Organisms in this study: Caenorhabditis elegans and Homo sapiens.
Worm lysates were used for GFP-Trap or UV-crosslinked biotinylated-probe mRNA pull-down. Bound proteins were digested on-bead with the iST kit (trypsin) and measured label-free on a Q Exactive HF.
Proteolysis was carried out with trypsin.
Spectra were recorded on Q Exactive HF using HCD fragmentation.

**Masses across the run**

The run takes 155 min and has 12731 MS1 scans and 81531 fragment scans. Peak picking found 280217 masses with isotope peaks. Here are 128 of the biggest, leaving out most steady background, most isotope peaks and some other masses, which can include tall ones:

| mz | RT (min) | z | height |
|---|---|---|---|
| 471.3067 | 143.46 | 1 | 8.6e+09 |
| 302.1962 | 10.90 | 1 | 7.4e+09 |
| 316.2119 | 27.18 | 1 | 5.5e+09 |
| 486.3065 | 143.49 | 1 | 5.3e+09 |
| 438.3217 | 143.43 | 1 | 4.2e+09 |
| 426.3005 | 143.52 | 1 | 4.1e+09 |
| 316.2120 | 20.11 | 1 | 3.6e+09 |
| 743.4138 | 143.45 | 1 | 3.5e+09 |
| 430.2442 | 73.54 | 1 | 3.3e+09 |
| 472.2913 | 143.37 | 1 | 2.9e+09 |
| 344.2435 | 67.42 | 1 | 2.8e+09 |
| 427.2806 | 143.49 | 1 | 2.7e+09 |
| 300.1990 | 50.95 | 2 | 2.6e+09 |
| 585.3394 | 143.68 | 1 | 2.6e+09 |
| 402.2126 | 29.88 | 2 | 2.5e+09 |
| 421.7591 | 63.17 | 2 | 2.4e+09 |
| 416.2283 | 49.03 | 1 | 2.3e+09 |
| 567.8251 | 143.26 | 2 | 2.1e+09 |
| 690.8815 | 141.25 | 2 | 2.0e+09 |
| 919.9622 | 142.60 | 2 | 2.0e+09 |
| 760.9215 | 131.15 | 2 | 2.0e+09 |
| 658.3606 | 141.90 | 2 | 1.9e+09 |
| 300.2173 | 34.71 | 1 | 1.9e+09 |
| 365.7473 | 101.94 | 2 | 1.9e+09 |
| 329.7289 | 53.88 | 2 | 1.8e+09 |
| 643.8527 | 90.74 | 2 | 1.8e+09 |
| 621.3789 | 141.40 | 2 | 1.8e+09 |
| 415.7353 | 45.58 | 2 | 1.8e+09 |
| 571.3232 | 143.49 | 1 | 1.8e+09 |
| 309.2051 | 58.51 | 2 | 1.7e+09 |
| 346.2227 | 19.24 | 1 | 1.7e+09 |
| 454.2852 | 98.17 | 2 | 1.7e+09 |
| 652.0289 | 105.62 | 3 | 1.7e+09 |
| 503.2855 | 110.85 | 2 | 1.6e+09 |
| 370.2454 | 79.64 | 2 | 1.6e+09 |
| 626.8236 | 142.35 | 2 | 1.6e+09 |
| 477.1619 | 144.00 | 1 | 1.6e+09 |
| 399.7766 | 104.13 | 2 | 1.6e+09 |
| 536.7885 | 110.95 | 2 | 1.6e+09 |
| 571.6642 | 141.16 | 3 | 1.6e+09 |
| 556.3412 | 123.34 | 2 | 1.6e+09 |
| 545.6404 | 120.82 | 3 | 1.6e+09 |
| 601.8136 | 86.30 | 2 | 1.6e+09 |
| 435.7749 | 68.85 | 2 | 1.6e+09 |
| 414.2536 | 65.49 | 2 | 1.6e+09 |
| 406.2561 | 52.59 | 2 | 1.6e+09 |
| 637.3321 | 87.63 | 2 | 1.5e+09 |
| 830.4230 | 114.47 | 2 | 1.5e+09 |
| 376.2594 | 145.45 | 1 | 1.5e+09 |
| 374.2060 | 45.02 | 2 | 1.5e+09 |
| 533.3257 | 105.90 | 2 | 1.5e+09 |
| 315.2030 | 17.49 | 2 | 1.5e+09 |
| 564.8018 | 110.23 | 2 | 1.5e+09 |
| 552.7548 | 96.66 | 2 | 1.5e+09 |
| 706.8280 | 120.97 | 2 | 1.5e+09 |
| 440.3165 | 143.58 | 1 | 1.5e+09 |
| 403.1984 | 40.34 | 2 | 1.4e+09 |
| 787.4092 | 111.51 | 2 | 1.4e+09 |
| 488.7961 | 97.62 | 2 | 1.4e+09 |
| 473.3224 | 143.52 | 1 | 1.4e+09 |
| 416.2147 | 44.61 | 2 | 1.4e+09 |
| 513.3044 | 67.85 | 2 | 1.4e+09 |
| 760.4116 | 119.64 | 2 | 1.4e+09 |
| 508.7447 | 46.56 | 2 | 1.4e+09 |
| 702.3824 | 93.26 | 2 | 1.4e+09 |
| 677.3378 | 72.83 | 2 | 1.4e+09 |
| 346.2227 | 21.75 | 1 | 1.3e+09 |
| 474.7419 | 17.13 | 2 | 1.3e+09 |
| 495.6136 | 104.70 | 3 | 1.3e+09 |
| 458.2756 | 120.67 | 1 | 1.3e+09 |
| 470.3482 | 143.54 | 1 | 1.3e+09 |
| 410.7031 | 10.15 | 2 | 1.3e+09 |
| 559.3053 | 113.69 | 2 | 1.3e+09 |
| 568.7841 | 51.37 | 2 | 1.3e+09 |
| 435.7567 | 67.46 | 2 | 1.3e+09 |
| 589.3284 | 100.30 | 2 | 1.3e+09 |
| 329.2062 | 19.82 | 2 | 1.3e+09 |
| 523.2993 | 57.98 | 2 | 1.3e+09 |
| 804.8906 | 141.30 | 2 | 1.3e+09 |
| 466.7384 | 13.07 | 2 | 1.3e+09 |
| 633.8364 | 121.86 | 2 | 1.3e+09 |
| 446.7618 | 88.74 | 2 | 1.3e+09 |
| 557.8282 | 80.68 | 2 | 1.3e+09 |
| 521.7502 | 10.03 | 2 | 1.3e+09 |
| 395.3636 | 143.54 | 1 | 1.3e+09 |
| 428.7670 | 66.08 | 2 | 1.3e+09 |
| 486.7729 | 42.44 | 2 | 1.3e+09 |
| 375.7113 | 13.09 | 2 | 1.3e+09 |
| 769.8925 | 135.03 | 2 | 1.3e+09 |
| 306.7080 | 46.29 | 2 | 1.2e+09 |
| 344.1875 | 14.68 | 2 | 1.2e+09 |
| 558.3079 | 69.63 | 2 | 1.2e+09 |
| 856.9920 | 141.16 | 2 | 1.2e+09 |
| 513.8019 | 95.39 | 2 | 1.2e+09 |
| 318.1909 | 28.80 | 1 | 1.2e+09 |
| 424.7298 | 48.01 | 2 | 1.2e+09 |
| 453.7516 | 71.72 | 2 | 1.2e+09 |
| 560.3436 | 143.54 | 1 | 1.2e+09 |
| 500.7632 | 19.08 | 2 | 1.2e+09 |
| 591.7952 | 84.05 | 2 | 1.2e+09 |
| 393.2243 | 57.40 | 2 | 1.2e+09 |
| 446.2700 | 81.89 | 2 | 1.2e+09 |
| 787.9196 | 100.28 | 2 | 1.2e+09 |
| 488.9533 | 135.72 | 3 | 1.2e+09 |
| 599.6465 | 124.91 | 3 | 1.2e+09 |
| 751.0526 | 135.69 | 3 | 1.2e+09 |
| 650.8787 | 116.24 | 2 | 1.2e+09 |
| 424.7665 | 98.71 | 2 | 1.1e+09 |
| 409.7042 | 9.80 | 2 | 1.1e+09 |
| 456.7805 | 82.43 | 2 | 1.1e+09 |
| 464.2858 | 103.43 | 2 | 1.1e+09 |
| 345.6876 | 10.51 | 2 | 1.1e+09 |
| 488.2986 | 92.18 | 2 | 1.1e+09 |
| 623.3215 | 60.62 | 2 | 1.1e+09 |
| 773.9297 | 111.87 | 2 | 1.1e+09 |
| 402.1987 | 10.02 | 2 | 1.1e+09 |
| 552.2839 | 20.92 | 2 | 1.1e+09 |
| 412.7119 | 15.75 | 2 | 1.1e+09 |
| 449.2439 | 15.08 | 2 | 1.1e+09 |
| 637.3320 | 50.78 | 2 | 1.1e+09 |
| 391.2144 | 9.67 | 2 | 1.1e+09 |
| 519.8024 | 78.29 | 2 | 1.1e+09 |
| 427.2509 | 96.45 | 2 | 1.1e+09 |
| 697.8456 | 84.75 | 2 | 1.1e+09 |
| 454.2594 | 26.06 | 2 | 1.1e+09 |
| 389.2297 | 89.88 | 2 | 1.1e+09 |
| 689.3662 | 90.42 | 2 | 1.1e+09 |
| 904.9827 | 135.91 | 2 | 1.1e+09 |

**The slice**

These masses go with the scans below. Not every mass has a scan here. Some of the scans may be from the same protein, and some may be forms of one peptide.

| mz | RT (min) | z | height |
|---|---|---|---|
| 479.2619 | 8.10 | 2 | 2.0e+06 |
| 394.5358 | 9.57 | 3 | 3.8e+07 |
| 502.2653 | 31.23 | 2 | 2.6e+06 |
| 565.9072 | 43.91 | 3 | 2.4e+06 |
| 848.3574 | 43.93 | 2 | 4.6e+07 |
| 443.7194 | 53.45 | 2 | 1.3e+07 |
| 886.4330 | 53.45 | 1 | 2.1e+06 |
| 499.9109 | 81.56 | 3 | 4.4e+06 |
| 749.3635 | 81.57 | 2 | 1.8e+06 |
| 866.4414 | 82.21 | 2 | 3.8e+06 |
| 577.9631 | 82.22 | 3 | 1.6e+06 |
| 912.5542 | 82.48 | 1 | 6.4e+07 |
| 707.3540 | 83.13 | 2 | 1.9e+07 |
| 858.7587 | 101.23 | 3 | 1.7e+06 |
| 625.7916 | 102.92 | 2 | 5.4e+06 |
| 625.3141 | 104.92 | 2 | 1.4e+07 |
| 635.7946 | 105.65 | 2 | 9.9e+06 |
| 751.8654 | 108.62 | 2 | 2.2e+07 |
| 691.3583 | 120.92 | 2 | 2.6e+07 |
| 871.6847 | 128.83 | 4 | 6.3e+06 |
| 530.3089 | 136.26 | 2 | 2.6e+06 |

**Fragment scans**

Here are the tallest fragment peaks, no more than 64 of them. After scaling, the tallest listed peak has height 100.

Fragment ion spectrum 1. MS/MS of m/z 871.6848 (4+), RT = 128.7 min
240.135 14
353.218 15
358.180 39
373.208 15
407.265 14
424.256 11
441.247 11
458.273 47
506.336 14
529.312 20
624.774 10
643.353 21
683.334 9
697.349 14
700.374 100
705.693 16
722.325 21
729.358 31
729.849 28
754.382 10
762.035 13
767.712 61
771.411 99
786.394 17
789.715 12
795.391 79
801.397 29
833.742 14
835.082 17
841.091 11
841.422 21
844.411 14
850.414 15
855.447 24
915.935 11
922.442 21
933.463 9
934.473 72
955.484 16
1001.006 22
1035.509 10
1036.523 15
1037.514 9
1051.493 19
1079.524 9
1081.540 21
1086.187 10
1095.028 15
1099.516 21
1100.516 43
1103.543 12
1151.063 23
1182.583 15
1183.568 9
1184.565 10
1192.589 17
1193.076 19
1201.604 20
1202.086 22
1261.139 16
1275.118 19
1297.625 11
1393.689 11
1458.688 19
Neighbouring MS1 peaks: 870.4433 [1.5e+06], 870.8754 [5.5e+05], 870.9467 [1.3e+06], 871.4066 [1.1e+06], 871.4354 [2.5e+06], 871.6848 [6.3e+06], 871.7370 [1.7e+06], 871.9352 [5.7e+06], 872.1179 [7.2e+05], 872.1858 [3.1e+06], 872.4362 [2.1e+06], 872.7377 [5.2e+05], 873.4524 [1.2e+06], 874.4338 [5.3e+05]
Possible sequences:
  LLEDVRNDLEELNRPGHNADTFYAGNAPVSR as its M+1 isotope (firm, 98%)
Protein: Major facilitator superfamily (MFS) profile domain-containing protein (mct-2, Q9UAT3)
Peak annotations: y4-NH3 = 441.247, y4 = 458.273, y5 = 529.312, y6 = 643.353, y7 = 700.374, b18 3+ = 705.693, b19 3+ = 729.358, y8-NH3 = 754.382, b20 3+ = 767.712, y8 = 771.411, b21 3+ = 801.397, b22 3+ = 850.414, b14 2+ = 855.447, y9 = 934.473, b8 = 955.484, b17 2+ = 1001.006, y10 = 1081.540, y29 3+ = 1086.187, b30 3+ = 1103.543, b20 2+ = 1151.063, y11 = 1182.583, b21-H2O 2+ = 1192.589, b21-NH3 2+ = 1193.076, b21 2+ = 1201.604, b22 2+ = 1275.118, y12 = 1297.625

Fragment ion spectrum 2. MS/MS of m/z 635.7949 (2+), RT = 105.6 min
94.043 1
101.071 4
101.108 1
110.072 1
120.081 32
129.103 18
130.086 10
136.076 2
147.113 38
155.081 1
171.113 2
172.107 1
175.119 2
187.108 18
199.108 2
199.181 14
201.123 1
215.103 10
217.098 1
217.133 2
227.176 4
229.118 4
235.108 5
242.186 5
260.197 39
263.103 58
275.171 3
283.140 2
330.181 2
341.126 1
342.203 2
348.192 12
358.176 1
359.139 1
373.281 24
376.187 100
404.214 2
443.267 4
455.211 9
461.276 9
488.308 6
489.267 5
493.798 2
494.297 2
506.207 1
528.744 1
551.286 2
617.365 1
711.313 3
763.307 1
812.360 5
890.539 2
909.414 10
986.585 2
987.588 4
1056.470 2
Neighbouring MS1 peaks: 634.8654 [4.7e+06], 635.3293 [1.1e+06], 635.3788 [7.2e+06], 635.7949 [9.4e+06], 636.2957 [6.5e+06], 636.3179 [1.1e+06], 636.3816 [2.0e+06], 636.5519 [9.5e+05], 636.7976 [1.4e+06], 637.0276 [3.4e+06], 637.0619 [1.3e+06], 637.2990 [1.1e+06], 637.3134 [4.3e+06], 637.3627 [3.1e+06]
Possible sequences:
  DVFPTC[+57.0215]FEGAK (firm, 99%)
Protein: Mitochondrial import receptor subunit TOM40 homolog (tomm-40, Q18090)
Peak annotations: imm K = 101.108, imm F = 120.081, y1-H2O = 129.103, y1-NH3 = 130.086, y1 = 147.113, a2 = 187.108, y2-NH3 = 201.123, b2 = 215.103, y3 = 275.171, int(PTC[+57.0215]-H2O) = 341.126, int(PTC[+57.0215]) = 359.139, y4 = 404.214, y8 2+ = 455.211, int(FPTC[+57.0215]) = 506.207, y9 2+ = 528.744, y5 = 551.286, y6 = 711.313, y7 = 812.360, y8 = 909.414

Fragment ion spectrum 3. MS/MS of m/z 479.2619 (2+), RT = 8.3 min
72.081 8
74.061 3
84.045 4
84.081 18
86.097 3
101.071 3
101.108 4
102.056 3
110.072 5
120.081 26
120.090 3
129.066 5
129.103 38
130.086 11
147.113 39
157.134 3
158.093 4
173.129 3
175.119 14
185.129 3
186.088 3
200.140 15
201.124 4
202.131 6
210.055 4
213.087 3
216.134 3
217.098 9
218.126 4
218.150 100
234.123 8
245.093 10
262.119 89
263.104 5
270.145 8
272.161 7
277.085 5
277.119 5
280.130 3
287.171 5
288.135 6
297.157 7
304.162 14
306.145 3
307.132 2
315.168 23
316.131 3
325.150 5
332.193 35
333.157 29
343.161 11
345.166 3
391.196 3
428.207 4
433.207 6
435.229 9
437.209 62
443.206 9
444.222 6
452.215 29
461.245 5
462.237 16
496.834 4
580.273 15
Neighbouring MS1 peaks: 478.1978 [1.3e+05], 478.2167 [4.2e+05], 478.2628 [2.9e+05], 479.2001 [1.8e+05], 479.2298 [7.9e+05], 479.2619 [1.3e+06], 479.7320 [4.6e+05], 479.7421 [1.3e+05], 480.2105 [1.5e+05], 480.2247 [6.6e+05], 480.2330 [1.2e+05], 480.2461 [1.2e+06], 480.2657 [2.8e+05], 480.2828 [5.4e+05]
Possible sequences: none found

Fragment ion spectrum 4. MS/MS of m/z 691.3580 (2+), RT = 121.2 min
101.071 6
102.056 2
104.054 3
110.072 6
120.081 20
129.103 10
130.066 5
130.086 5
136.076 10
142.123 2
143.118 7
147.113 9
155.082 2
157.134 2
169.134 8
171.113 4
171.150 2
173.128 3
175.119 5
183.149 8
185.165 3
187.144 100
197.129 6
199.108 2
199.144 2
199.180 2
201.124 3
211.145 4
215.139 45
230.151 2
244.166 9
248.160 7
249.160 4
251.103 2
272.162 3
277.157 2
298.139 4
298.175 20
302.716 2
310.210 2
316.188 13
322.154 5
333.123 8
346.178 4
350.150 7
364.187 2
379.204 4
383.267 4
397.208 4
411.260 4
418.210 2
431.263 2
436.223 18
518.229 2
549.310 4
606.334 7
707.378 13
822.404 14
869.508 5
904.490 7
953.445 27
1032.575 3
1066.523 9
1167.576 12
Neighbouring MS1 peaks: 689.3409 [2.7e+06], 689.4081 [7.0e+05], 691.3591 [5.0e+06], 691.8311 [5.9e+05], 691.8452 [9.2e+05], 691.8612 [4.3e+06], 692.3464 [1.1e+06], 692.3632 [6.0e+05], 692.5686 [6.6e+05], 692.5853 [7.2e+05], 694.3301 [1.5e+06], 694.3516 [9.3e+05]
Possible sequences:
  TLTIMDTGIGMTK (firm, 99%)
Protein: Heat shock protein 90 (hsp-90, Q18688)
Peak annotations: imm M = 104.054, y1-H2O = 129.103, y1-NH3 = 130.086, int(GI-CO) = 143.118, y1 = 147.113, int(GI) = 171.113, a2 = 187.144, b2-H2O = 197.129, b2 = 215.139, y2-H2O = 230.151, y2 = 248.160, int(TGI) = 272.162, b3-H2O = 298.175, b3 = 316.188, int(TIM) = 346.178, y3 = 379.204, b4-H2O = 411.260, y4-H2O = 418.210, y4 = 436.223, y5 = 549.310, y6 = 606.334, y7 = 707.378, y8 = 822.404, y9 = 953.445, y10 = 1066.523, y11 = 1167.576

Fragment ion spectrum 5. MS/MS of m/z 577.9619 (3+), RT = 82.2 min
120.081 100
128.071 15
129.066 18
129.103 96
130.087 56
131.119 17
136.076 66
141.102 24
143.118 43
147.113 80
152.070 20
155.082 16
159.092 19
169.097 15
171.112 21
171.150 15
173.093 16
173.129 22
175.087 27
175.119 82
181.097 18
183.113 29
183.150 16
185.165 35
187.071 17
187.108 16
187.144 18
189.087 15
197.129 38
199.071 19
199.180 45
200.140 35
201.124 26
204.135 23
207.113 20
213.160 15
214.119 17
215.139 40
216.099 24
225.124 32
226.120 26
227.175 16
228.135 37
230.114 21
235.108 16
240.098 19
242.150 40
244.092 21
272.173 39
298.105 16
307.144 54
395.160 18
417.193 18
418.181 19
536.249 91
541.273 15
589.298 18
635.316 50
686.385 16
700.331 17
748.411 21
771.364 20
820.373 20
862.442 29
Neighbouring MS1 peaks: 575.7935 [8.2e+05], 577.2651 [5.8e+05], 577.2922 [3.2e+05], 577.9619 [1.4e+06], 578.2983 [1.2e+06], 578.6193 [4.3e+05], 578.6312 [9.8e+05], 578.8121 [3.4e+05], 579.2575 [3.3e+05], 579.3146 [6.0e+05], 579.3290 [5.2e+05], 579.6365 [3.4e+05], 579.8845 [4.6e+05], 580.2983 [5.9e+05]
Possible sequences:
  LQSQQDAVNLVTQC[+57.0215]K (firm, 99%)
Protein: 26S proteasome non-ATPase regulatory subunit 4 (rpn-10, O61742)
Peak annotations: y1-H2O = 129.103, y1-NH3 = 130.087, y1 = 147.113, b2-NH3 = 225.124, b2 = 242.150, y2 = 307.144, y3-H2O = 417.193, y3-NH3 = 418.181, y4 = 536.249, y5 = 635.316, b6 = 700.331, y6 = 748.411, b7 = 771.364, y7 = 862.442

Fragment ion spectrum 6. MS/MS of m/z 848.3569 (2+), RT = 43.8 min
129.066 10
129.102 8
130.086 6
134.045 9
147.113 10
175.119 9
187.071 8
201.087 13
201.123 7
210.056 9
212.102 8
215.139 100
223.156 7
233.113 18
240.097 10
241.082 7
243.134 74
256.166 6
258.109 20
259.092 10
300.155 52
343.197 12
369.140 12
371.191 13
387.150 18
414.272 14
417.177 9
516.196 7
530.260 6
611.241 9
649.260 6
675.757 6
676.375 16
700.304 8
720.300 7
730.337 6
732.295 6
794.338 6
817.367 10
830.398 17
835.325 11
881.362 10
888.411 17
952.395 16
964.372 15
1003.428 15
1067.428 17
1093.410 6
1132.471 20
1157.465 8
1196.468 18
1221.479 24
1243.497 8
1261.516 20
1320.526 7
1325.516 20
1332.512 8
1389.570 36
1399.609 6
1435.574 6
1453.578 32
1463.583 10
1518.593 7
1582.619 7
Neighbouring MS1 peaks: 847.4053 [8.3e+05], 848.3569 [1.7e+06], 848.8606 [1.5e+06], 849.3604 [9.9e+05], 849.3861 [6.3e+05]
Possible sequences:
  IEGAEEDASRM[+15.9949]EEVD (firm, 99%)
Protein: Heat shock protein 90 (hsp-90, Q18688)
Peak annotations: int(GA) = 129.066, y1 = 134.045, int(EG) = 187.071, int(AE) = 201.087, a2 = 215.139, y2 = 233.113, int(EGA-H2O) = 240.097, int(EE-H2O) = 241.082, b2 = 243.134, int(EGA) = 258.109, int(EE) = 259.092, b3 = 300.155, a4 = 343.197, b4 = 371.191, int(EGAE) = 387.150, y6-CH4SO = 730.337, b13 2+ = 732.295, y6 = 794.338, y7-CH4SO = 817.367, y7 = 881.362, y8 = 952.395, y9-CH4SO = 1003.428, y9 = 1067.428, y10-CH4SO = 1132.471, y10 = 1196.468, y11-CH4SO = 1261.516, y11 = 1325.516, y13-CH4SO = 1389.570, y13-H2O = 1435.574, y13 = 1453.578, b13 = 1463.583, y14 = 1582.619

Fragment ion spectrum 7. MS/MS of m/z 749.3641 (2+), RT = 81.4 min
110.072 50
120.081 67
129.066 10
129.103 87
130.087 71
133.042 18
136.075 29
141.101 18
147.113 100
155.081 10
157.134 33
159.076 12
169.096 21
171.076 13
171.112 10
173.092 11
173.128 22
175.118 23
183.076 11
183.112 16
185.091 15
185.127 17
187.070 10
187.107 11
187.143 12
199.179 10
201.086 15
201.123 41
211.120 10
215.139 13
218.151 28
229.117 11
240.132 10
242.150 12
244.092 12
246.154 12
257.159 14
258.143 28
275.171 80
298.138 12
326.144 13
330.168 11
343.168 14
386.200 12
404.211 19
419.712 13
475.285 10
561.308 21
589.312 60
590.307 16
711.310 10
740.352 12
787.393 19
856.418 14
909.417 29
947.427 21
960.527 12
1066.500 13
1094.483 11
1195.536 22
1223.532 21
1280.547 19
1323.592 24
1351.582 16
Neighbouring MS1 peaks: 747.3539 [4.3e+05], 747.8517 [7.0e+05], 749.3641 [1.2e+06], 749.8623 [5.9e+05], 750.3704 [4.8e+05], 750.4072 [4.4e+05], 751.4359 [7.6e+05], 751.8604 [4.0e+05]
Relative to scan 2, this peptide measures about 227.14 Da heavier. The peaks in common include that scan's y1, y3, y4, y6 and y8.
Possible sequences:
  ARDVFPTC[+57.0215]FEGAK (firm, 99%)
Protein: Mitochondrial import receptor subunit TOM40 homolog (tomm-40, Q18090)
Peak annotations: imm F = 120.081, int(GA) = 129.066, y1-H2O = 129.103, y1-NH3 = 130.087, imm C(cam) = 133.042, y1 = 147.113, int(EG-CO) = 159.076, int(EG) = 187.070, y2-NH3 = 201.123, b2-NH3 = 211.120, y2 = 218.151, y3-H2O = 257.159, y3-NH3 = 258.143, y3 = 275.171, b3-NH3 = 326.144, b3 = 343.168, y4-H2O = 386.200, y4 = 404.211, b5 = 589.312, y6 = 711.310, precursor-H2O 2+ = 740.352, y8 = 909.417, b8 = 947.427, b10 = 1223.532

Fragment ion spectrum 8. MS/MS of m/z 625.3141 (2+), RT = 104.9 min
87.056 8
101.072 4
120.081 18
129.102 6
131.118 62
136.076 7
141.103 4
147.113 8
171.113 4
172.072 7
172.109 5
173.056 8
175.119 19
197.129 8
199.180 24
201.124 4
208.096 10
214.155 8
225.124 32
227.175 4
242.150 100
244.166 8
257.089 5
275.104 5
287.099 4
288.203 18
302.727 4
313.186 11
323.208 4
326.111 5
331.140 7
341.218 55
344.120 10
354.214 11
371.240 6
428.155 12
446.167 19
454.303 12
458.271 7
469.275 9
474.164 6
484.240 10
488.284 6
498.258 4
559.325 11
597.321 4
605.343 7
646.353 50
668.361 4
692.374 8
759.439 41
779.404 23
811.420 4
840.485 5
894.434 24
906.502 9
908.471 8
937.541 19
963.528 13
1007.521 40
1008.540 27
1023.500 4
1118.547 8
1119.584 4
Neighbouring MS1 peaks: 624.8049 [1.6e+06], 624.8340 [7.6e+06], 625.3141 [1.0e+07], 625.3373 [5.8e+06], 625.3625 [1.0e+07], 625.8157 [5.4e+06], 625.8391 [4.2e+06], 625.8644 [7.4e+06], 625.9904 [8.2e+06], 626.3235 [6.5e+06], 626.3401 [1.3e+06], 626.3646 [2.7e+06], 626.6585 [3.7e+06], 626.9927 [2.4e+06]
Possible sequences:
  DGNGFISAAELR (firm, 99%)
Protein: Calmodulin (cmd-1, O16305)
Peak annotations: imm N = 87.056, imm F = 120.081, b2 = 173.056, y1 = 175.119, b3 = 287.099, y2 = 288.203, b4-H2O = 326.111, b4 = 344.120, b5-NH3 = 474.164, y4 = 488.284, y5 = 559.325, y6 = 646.353, y7 = 759.439, y8 = 906.502, y9 = 963.528
Probable second peptide in the scan: LQAPTGLDLPPK (2+), giving y1 = 147.113, b2 = 242.150, y2 = 244.166, b3 = 313.186, y3 = 341.218, y4 = 454.303, y8 = 840.485, y9 = 937.541

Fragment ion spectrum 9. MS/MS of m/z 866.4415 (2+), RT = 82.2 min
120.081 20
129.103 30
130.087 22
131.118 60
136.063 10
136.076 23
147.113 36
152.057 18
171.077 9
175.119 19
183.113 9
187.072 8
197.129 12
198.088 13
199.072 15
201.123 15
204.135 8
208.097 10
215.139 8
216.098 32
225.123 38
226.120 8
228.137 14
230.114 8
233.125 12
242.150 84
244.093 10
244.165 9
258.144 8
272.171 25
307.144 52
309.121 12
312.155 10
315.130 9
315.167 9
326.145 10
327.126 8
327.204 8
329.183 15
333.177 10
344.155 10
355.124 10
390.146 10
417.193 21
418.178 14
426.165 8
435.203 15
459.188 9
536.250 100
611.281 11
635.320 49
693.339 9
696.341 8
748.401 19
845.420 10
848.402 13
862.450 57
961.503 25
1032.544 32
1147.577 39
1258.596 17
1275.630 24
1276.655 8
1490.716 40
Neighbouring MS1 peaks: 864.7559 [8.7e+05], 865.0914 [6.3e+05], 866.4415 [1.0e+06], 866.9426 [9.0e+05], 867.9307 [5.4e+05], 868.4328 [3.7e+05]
Same neutral mass as scan 5, in a different charge state and at about the same time. The peaks in common include scan 5's b2, y1, y2, y4, y5, y6 and y7.
Possible sequences:
  LQSQQDAVNLVTQC[+57.0215]K (firm, 99%)
Protein: 26S proteasome non-ATPase regulatory subunit 4 (rpn-10, O61742)
Peak annotations: y1-H2O = 129.103, y1-NH3 = 130.087, y1 = 147.113, int(VT-H2O) = 183.113, int(DA) = 187.072, int(QS-H2O) = 198.088, int(VT) = 201.123, int(QS) = 216.098, b2-NH3 = 225.123, int(TQ) = 230.114, b2 = 242.150, int(QD) = 244.093, y2 = 307.144, b3-NH3 = 312.155, int(QDA) = 315.130, int(QSQ-H2O) = 326.145, int(VNL) = 327.204, b3 = 329.183, int(QSQ) = 344.155, int(TQC[+57.0215]) = 390.146, y3-H2O = 417.193, y3-NH3 = 418.178, y3 = 435.203, y4 = 536.250, y5 = 635.320, y12-H2O 2+ = 693.339, y6 = 748.401, y7-NH3 = 845.420, y7 = 862.450, y8 = 961.503, y9 = 1032.544, y10 = 1147.577, y11-NH3 = 1258.596, y11 = 1275.630, y13 = 1490.716

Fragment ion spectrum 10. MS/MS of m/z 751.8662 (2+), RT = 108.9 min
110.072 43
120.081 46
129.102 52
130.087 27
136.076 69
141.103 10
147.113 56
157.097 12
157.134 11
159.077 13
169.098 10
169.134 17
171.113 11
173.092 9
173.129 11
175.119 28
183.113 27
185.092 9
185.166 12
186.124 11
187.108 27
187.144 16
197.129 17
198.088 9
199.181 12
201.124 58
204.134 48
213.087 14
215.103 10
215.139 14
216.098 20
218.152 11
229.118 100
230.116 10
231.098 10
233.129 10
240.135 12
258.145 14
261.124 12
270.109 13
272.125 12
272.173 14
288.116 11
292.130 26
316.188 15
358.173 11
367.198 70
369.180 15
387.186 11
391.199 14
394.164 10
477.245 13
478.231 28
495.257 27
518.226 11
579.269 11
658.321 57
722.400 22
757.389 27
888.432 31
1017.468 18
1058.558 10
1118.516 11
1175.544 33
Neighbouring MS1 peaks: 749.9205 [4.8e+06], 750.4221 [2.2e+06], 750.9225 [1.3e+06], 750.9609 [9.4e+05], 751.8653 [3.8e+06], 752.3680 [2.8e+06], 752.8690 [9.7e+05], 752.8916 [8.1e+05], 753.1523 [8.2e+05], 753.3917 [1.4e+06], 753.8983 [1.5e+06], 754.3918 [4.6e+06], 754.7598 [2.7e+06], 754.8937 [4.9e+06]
Possible sequences:
  LDVGTEMVYQYGK (firm, 99%)
Protein: Mitochondrial import receptor subunit TOM40 homolog (tomm-40, Q18090)
Peak annotations: y1-H2O = 129.102, y1-NH3 = 130.087, imm Y = 136.076, y1 = 147.113, int(VG) = 157.097, int(GT) = 159.077, y2-H2O = 186.124, y2-NH3 = 187.108, a2 = 201.124, y2 = 204.134, int(TE-H2O) = 213.087, int(DV) = 215.103, b2 = 229.118, int(TE) = 231.098, int(VGT-H2O) = 240.135, int(VGT) = 258.145, int(DVG) = 272.125, int(YQ) = 292.130, y3 = 367.198, int(VGTE) = 387.186, int(VYQ) = 391.199, y4-H2O = 477.245, y4-NH3 = 478.231, y4 = 495.257, y10-H2O 2+ = 579.269, y5 = 658.321, y6 = 757.389, y7 = 888.432, y8 = 1017.468, y9 = 1118.516, y10 = 1175.544

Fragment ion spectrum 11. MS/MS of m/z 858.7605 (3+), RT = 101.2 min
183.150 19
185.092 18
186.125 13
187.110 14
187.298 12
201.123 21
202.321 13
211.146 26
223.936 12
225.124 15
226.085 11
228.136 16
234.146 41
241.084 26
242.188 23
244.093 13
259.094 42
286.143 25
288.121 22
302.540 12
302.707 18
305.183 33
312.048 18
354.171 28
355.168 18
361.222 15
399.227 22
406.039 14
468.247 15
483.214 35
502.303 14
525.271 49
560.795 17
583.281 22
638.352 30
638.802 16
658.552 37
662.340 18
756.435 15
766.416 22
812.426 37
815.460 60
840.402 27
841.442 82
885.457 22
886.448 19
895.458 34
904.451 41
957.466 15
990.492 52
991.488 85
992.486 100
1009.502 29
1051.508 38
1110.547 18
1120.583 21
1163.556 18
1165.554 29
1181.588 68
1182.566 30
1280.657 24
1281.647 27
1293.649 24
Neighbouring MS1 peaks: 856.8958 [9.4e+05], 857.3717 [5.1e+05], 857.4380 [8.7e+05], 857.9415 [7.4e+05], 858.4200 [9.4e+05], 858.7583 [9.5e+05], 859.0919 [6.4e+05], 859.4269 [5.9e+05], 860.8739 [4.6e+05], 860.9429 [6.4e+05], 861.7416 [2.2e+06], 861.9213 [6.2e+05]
Possible sequences:
  KPIYTN[+0.9840]GEFNQVATNEQLGYASK as its M+1 isotope (good, 90%)
Protein: Piwi-like protein (sago-1, A0A0T7CIX3)
Peak annotations: int(PI-CO) = 183.150, int(PI) = 211.146, int(NE-H2O) = 226.085, int(QV) = 228.136, y2 = 234.146, int(NE) = 244.093, y3 = 305.183, y4 = 468.247, b4 = 502.303, y5 = 525.271, b10 2+ = 583.281, y6 = 638.352, b11-NH3 2+ = 638.802, y7 = 766.416, y8 = 895.458, b8 = 904.451, y9-H2O = 991.488, y9-NH3 = 992.486, y9 = 1009.502, b9 = 1051.508, y10 = 1110.547, y11-H2O = 1163.556, b10 = 1165.554, y11 = 1181.588, y12 = 1280.657

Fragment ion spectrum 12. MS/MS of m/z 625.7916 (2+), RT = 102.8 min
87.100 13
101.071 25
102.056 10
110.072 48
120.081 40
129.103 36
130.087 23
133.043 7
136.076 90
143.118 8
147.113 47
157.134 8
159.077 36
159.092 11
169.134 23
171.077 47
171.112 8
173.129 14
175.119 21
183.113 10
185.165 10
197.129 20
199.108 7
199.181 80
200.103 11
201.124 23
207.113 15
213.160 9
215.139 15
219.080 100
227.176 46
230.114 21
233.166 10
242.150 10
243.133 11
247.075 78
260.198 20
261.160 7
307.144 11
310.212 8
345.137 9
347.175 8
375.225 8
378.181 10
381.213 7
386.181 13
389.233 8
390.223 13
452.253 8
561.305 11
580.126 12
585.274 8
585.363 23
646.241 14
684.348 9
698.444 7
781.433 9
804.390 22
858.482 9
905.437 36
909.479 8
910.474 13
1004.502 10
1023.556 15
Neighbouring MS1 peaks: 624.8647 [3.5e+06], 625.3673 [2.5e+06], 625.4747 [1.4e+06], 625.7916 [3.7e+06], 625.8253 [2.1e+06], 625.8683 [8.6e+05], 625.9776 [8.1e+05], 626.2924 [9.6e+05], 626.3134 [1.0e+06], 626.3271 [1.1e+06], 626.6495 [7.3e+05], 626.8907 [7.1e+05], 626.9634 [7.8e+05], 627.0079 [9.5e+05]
Possible sequences:
  DMVTGGEWDIK (firm, 99%)
Protein: Probable glycerol-3-phosphate dehydrogenase, mitochondrial (gpdh-3, P90795)
Peak annotations: imm E = 102.056, y1-H2O = 129.103, y1-NH3 = 130.087, y1 = 147.113, imm W = 159.092, a2 = 219.080, b2 = 247.075, y2 = 260.198, y3 = 375.225, y4 = 561.305, y7 = 804.390, y8 = 905.437, y9 = 1004.502

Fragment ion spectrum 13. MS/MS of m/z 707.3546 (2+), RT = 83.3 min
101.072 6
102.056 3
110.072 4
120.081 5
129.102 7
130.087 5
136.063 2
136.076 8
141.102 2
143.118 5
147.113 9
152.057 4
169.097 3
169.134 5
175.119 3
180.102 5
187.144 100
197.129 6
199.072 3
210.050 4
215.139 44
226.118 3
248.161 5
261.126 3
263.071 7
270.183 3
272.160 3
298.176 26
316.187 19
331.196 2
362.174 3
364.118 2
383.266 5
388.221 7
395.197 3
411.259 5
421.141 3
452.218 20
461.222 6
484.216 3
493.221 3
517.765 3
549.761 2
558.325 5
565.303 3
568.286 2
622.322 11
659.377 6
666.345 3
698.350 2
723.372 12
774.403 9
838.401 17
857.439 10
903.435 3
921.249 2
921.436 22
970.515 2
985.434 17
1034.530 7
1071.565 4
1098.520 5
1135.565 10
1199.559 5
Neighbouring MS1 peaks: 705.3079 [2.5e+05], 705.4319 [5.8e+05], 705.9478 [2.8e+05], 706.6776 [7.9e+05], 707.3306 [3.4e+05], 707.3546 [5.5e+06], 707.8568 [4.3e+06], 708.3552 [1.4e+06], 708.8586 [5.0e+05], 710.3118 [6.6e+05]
Compared with scan 4, the neutral mass is about 31.99 Da heavier. Recurring here: that scan's b2, b3, y1 and y2. Moved by the same mass: scan 4's y9 to 985.434, y10 to 1098.520, y11 to 1199.559.
Possible sequences:
  TLTIM[+15.9949]DTGIGM[+15.9949]TK (firm, 99%)
Protein: Heat shock protein 90 (hsp-90, Q18688)
Peak annotations: y1-H2O = 129.102, y1-NH3 = 130.087, y1 = 147.113, a2 = 187.144, b2-H2O = 197.129, b2 = 215.139, y2 = 248.161, int(IM[+15.9949]) = 261.126, int(M[+15.9949]D) = 263.071, int(TGI) = 272.160, b3-H2O = 298.176, b3 = 316.187, y3-CH4SO = 331.196, int(TIM[+15.9949]) = 362.174, int(M[+15.9949]DT) = 364.118, y4-CH4SO = 388.221, y3 = 395.197, b4-H2O = 411.259, int(M[+15.9949]DTG) = 421.141, y4 = 452.218, y9-CH4SO 2+ = 461.222, y9-H2O 2+ = 484.216, y9 2+ = 493.221, y10-CH4SO 2+ = 517.765, y10 2+ = 549.761, y6-CH4SO = 558.325, y5 = 565.303, y6 = 622.322, y7-CH4SO = 659.377, precursor-H2O 2+ = 698.350, y7 = 723.372, y8-CH4SO = 774.403, y8 = 838.401, y9-CH4SO = 921.436, y9 = 985.434, y10 = 1098.520, y11-CH4SO = 1135.565, y11 = 1199.559

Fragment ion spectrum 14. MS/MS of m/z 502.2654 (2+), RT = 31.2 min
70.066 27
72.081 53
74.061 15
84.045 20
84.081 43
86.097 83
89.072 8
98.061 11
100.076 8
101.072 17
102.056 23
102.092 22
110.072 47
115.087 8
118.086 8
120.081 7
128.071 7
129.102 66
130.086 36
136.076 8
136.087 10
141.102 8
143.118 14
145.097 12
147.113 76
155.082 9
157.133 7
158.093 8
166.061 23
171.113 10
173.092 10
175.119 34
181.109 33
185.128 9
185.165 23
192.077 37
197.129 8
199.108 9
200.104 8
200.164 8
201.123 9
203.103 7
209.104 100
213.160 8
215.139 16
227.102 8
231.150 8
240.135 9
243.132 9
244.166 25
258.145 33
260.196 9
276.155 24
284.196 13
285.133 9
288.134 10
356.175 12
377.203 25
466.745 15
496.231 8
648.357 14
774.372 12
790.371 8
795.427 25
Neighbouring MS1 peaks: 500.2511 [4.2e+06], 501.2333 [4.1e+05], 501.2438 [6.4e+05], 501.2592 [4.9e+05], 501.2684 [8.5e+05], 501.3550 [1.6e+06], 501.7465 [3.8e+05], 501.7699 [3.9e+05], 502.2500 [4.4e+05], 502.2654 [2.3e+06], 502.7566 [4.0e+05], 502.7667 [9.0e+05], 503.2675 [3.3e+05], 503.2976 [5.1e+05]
Possible sequences:
  AHFSAITEK (firm, 99%)
Protein: DNA topoisomerase (top-3b, H1UBJ9)
Peak annotations: imm T = 74.061, imm E-H2O = 84.045, imm K-NH3 = 84.081, imm L/I = 86.097, imm E = 102.056, imm H = 110.072, imm F = 120.081, y1-H2O = 129.102, y1-NH3 = 130.086, y1 = 147.113, int(AI-CO) = 157.133, a2 = 181.109, int(AI) = 185.128, int(IT-H2O) = 197.129, b2 = 209.104, int(IT) = 215.139, y2-H2O = 258.145, y2 = 276.155, int(HF) = 285.133, b3 = 356.175, y3 = 377.203, y8 2+ = 466.745, b5-H2O = 496.231, y6 = 648.357, y7 = 795.427

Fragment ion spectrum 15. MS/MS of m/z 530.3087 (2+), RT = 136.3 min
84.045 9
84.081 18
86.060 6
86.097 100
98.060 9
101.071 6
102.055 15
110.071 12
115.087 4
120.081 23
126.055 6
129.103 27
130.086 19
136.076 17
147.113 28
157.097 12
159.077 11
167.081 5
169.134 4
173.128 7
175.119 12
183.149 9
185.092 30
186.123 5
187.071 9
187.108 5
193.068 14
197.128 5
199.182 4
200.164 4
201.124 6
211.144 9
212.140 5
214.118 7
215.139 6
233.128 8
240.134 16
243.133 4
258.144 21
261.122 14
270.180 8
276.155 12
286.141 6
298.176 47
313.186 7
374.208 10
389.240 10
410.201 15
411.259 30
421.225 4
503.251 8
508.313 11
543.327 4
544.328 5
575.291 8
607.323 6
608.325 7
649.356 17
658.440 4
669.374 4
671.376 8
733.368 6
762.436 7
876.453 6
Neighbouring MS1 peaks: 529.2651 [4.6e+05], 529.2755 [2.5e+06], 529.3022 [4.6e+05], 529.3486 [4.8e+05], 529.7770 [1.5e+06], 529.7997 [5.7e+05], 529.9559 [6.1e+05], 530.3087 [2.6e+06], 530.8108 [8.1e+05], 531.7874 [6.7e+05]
Possible sequences:
  TVLPPYLEK (firm, 98%)
Protein: Serpentine Receptor, class H (srh-52, O17990)
Peak annotations: imm E-H2O = 84.045, imm K-NH3 = 84.081, imm L/I = 86.097, imm E = 102.055, y1-H2O = 129.103, y1-NH3 = 130.086, imm Y = 136.076, y1 = 147.113, a2 = 173.128, b2 = 201.124, y2-H2O = 258.144, y2 = 276.155, int(PYL) = 374.208, y3 = 389.240, b4 = 411.259, int(PYLE) = 503.251, b5 = 508.313, y5 = 649.356, b6 = 671.376

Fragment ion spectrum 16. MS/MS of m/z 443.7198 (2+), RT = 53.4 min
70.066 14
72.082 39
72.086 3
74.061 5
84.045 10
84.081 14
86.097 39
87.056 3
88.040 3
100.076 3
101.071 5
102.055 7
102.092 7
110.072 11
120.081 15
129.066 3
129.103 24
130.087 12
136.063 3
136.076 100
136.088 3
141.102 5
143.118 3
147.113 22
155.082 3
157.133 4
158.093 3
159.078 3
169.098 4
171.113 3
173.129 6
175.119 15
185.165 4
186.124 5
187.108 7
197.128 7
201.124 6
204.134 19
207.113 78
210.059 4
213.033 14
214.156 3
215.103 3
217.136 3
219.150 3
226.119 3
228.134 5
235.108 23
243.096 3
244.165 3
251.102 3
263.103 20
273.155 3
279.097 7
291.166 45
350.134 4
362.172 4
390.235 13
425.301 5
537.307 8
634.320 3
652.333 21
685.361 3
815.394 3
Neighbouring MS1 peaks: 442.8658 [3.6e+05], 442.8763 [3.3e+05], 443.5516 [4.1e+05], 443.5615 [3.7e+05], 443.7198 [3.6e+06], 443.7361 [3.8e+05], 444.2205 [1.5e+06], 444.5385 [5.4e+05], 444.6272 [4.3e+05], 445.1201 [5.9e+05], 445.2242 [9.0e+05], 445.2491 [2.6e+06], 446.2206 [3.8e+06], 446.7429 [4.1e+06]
Possible sequences:
  AYDFVSGK (firm, 99%)
Protein: Probable glycerol-3-phosphate dehydrogenase, mitochondrial (gpdh-3, P90795)
Peak annotations: imm V = 72.082, imm K-NH3 = 84.081, imm D = 88.040, imm F = 120.081, y1-H2O = 129.103, y1-NH3 = 130.087, imm Y = 136.076, y1 = 147.113, y2-H2O = 186.124, y2-NH3 = 187.108, y2 = 204.134, a2 = 207.113, b2 = 235.108, int(YD-CO) = 251.102, int(DF) = 263.103, y3-H2O = 273.155, int(YD) = 279.097, y3 = 291.166, b3 = 350.134, int(DFV) = 362.172, y4 = 390.235, y5 = 537.307, y6-H2O = 634.320, y6 = 652.333, y7 = 815.394

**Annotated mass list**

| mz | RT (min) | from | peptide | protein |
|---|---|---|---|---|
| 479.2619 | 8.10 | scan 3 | no label | - |
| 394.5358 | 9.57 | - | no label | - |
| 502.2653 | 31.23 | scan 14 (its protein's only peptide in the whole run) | AHFSAITEK | top-3b (rests on one peptide) |
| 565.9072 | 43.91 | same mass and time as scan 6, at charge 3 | IEGAEEDASRM[+15.9949]EEVD | hsp-90 |
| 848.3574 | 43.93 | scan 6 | IEGAEEDASRM[+15.9949]EEVD | hsp-90 |
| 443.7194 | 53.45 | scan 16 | AYDFVSGK | gpdh-3 |
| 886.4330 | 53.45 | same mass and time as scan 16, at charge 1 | AYDFVSGK | gpdh-3 |
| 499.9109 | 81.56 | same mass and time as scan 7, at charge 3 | ARDVFPTC[+57.0215]FEGAK | tomm-40 |
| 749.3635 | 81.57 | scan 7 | ARDVFPTC[+57.0215]FEGAK | tomm-40 |
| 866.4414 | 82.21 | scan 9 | LQSQQDAVNLVTQC[+57.0215]K | rpn-10 |
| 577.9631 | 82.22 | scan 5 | LQSQQDAVNLVTQC[+57.0215]K | rpn-10 |
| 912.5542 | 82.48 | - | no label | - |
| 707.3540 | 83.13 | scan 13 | TLTIM[+15.9949]DTGIGM[+15.9949]TK | hsp-90 |
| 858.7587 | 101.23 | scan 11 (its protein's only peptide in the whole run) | KPIYTN[+0.9840]GEFNQVATNEQLGYASK as its M+1 isotope | sago-1 (rests on one peptide) |
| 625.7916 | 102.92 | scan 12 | DMVTGGEWDIK | gpdh-3 |
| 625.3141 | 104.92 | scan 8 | DGNGFISAAELR | cmd-1 |
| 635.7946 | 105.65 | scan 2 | DVFPTC[+57.0215]FEGAK | tomm-40 |
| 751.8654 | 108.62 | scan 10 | LDVGTEMVYQYGK | tomm-40 |
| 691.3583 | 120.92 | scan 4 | TLTIMDTGIGMTK | hsp-90 |
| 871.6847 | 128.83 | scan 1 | LLEDVRNDLEELNRPGHNADTFYAGNAPVSR as its M+1 isotope | mct-2 |
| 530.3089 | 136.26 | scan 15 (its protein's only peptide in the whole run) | TVLPPYLEK | srh-52 (rests on one peptide) |

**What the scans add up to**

- Scans 2, 7 and 10: 3 peptides of Mitochondrial import receptor subunit TOM40 homolog (tomm-40, Q18090). These scans cover residues 28-40 and 165-177 of its 301 residues.
- Scans 4, 6 and 13: 2 peptides of Heat shock protein 90 (hsp-90, Q18688). These scans cover residues 76-88 and 688-702 of its 702 residues.
- Scans 12 and 16: 2 peptides of Probable glycerol-3-phosphate dehydrogenase, mitochondrial (gpdh-3, P90795). These scans cover residues 184-191 and 272-282 of its 722 residues.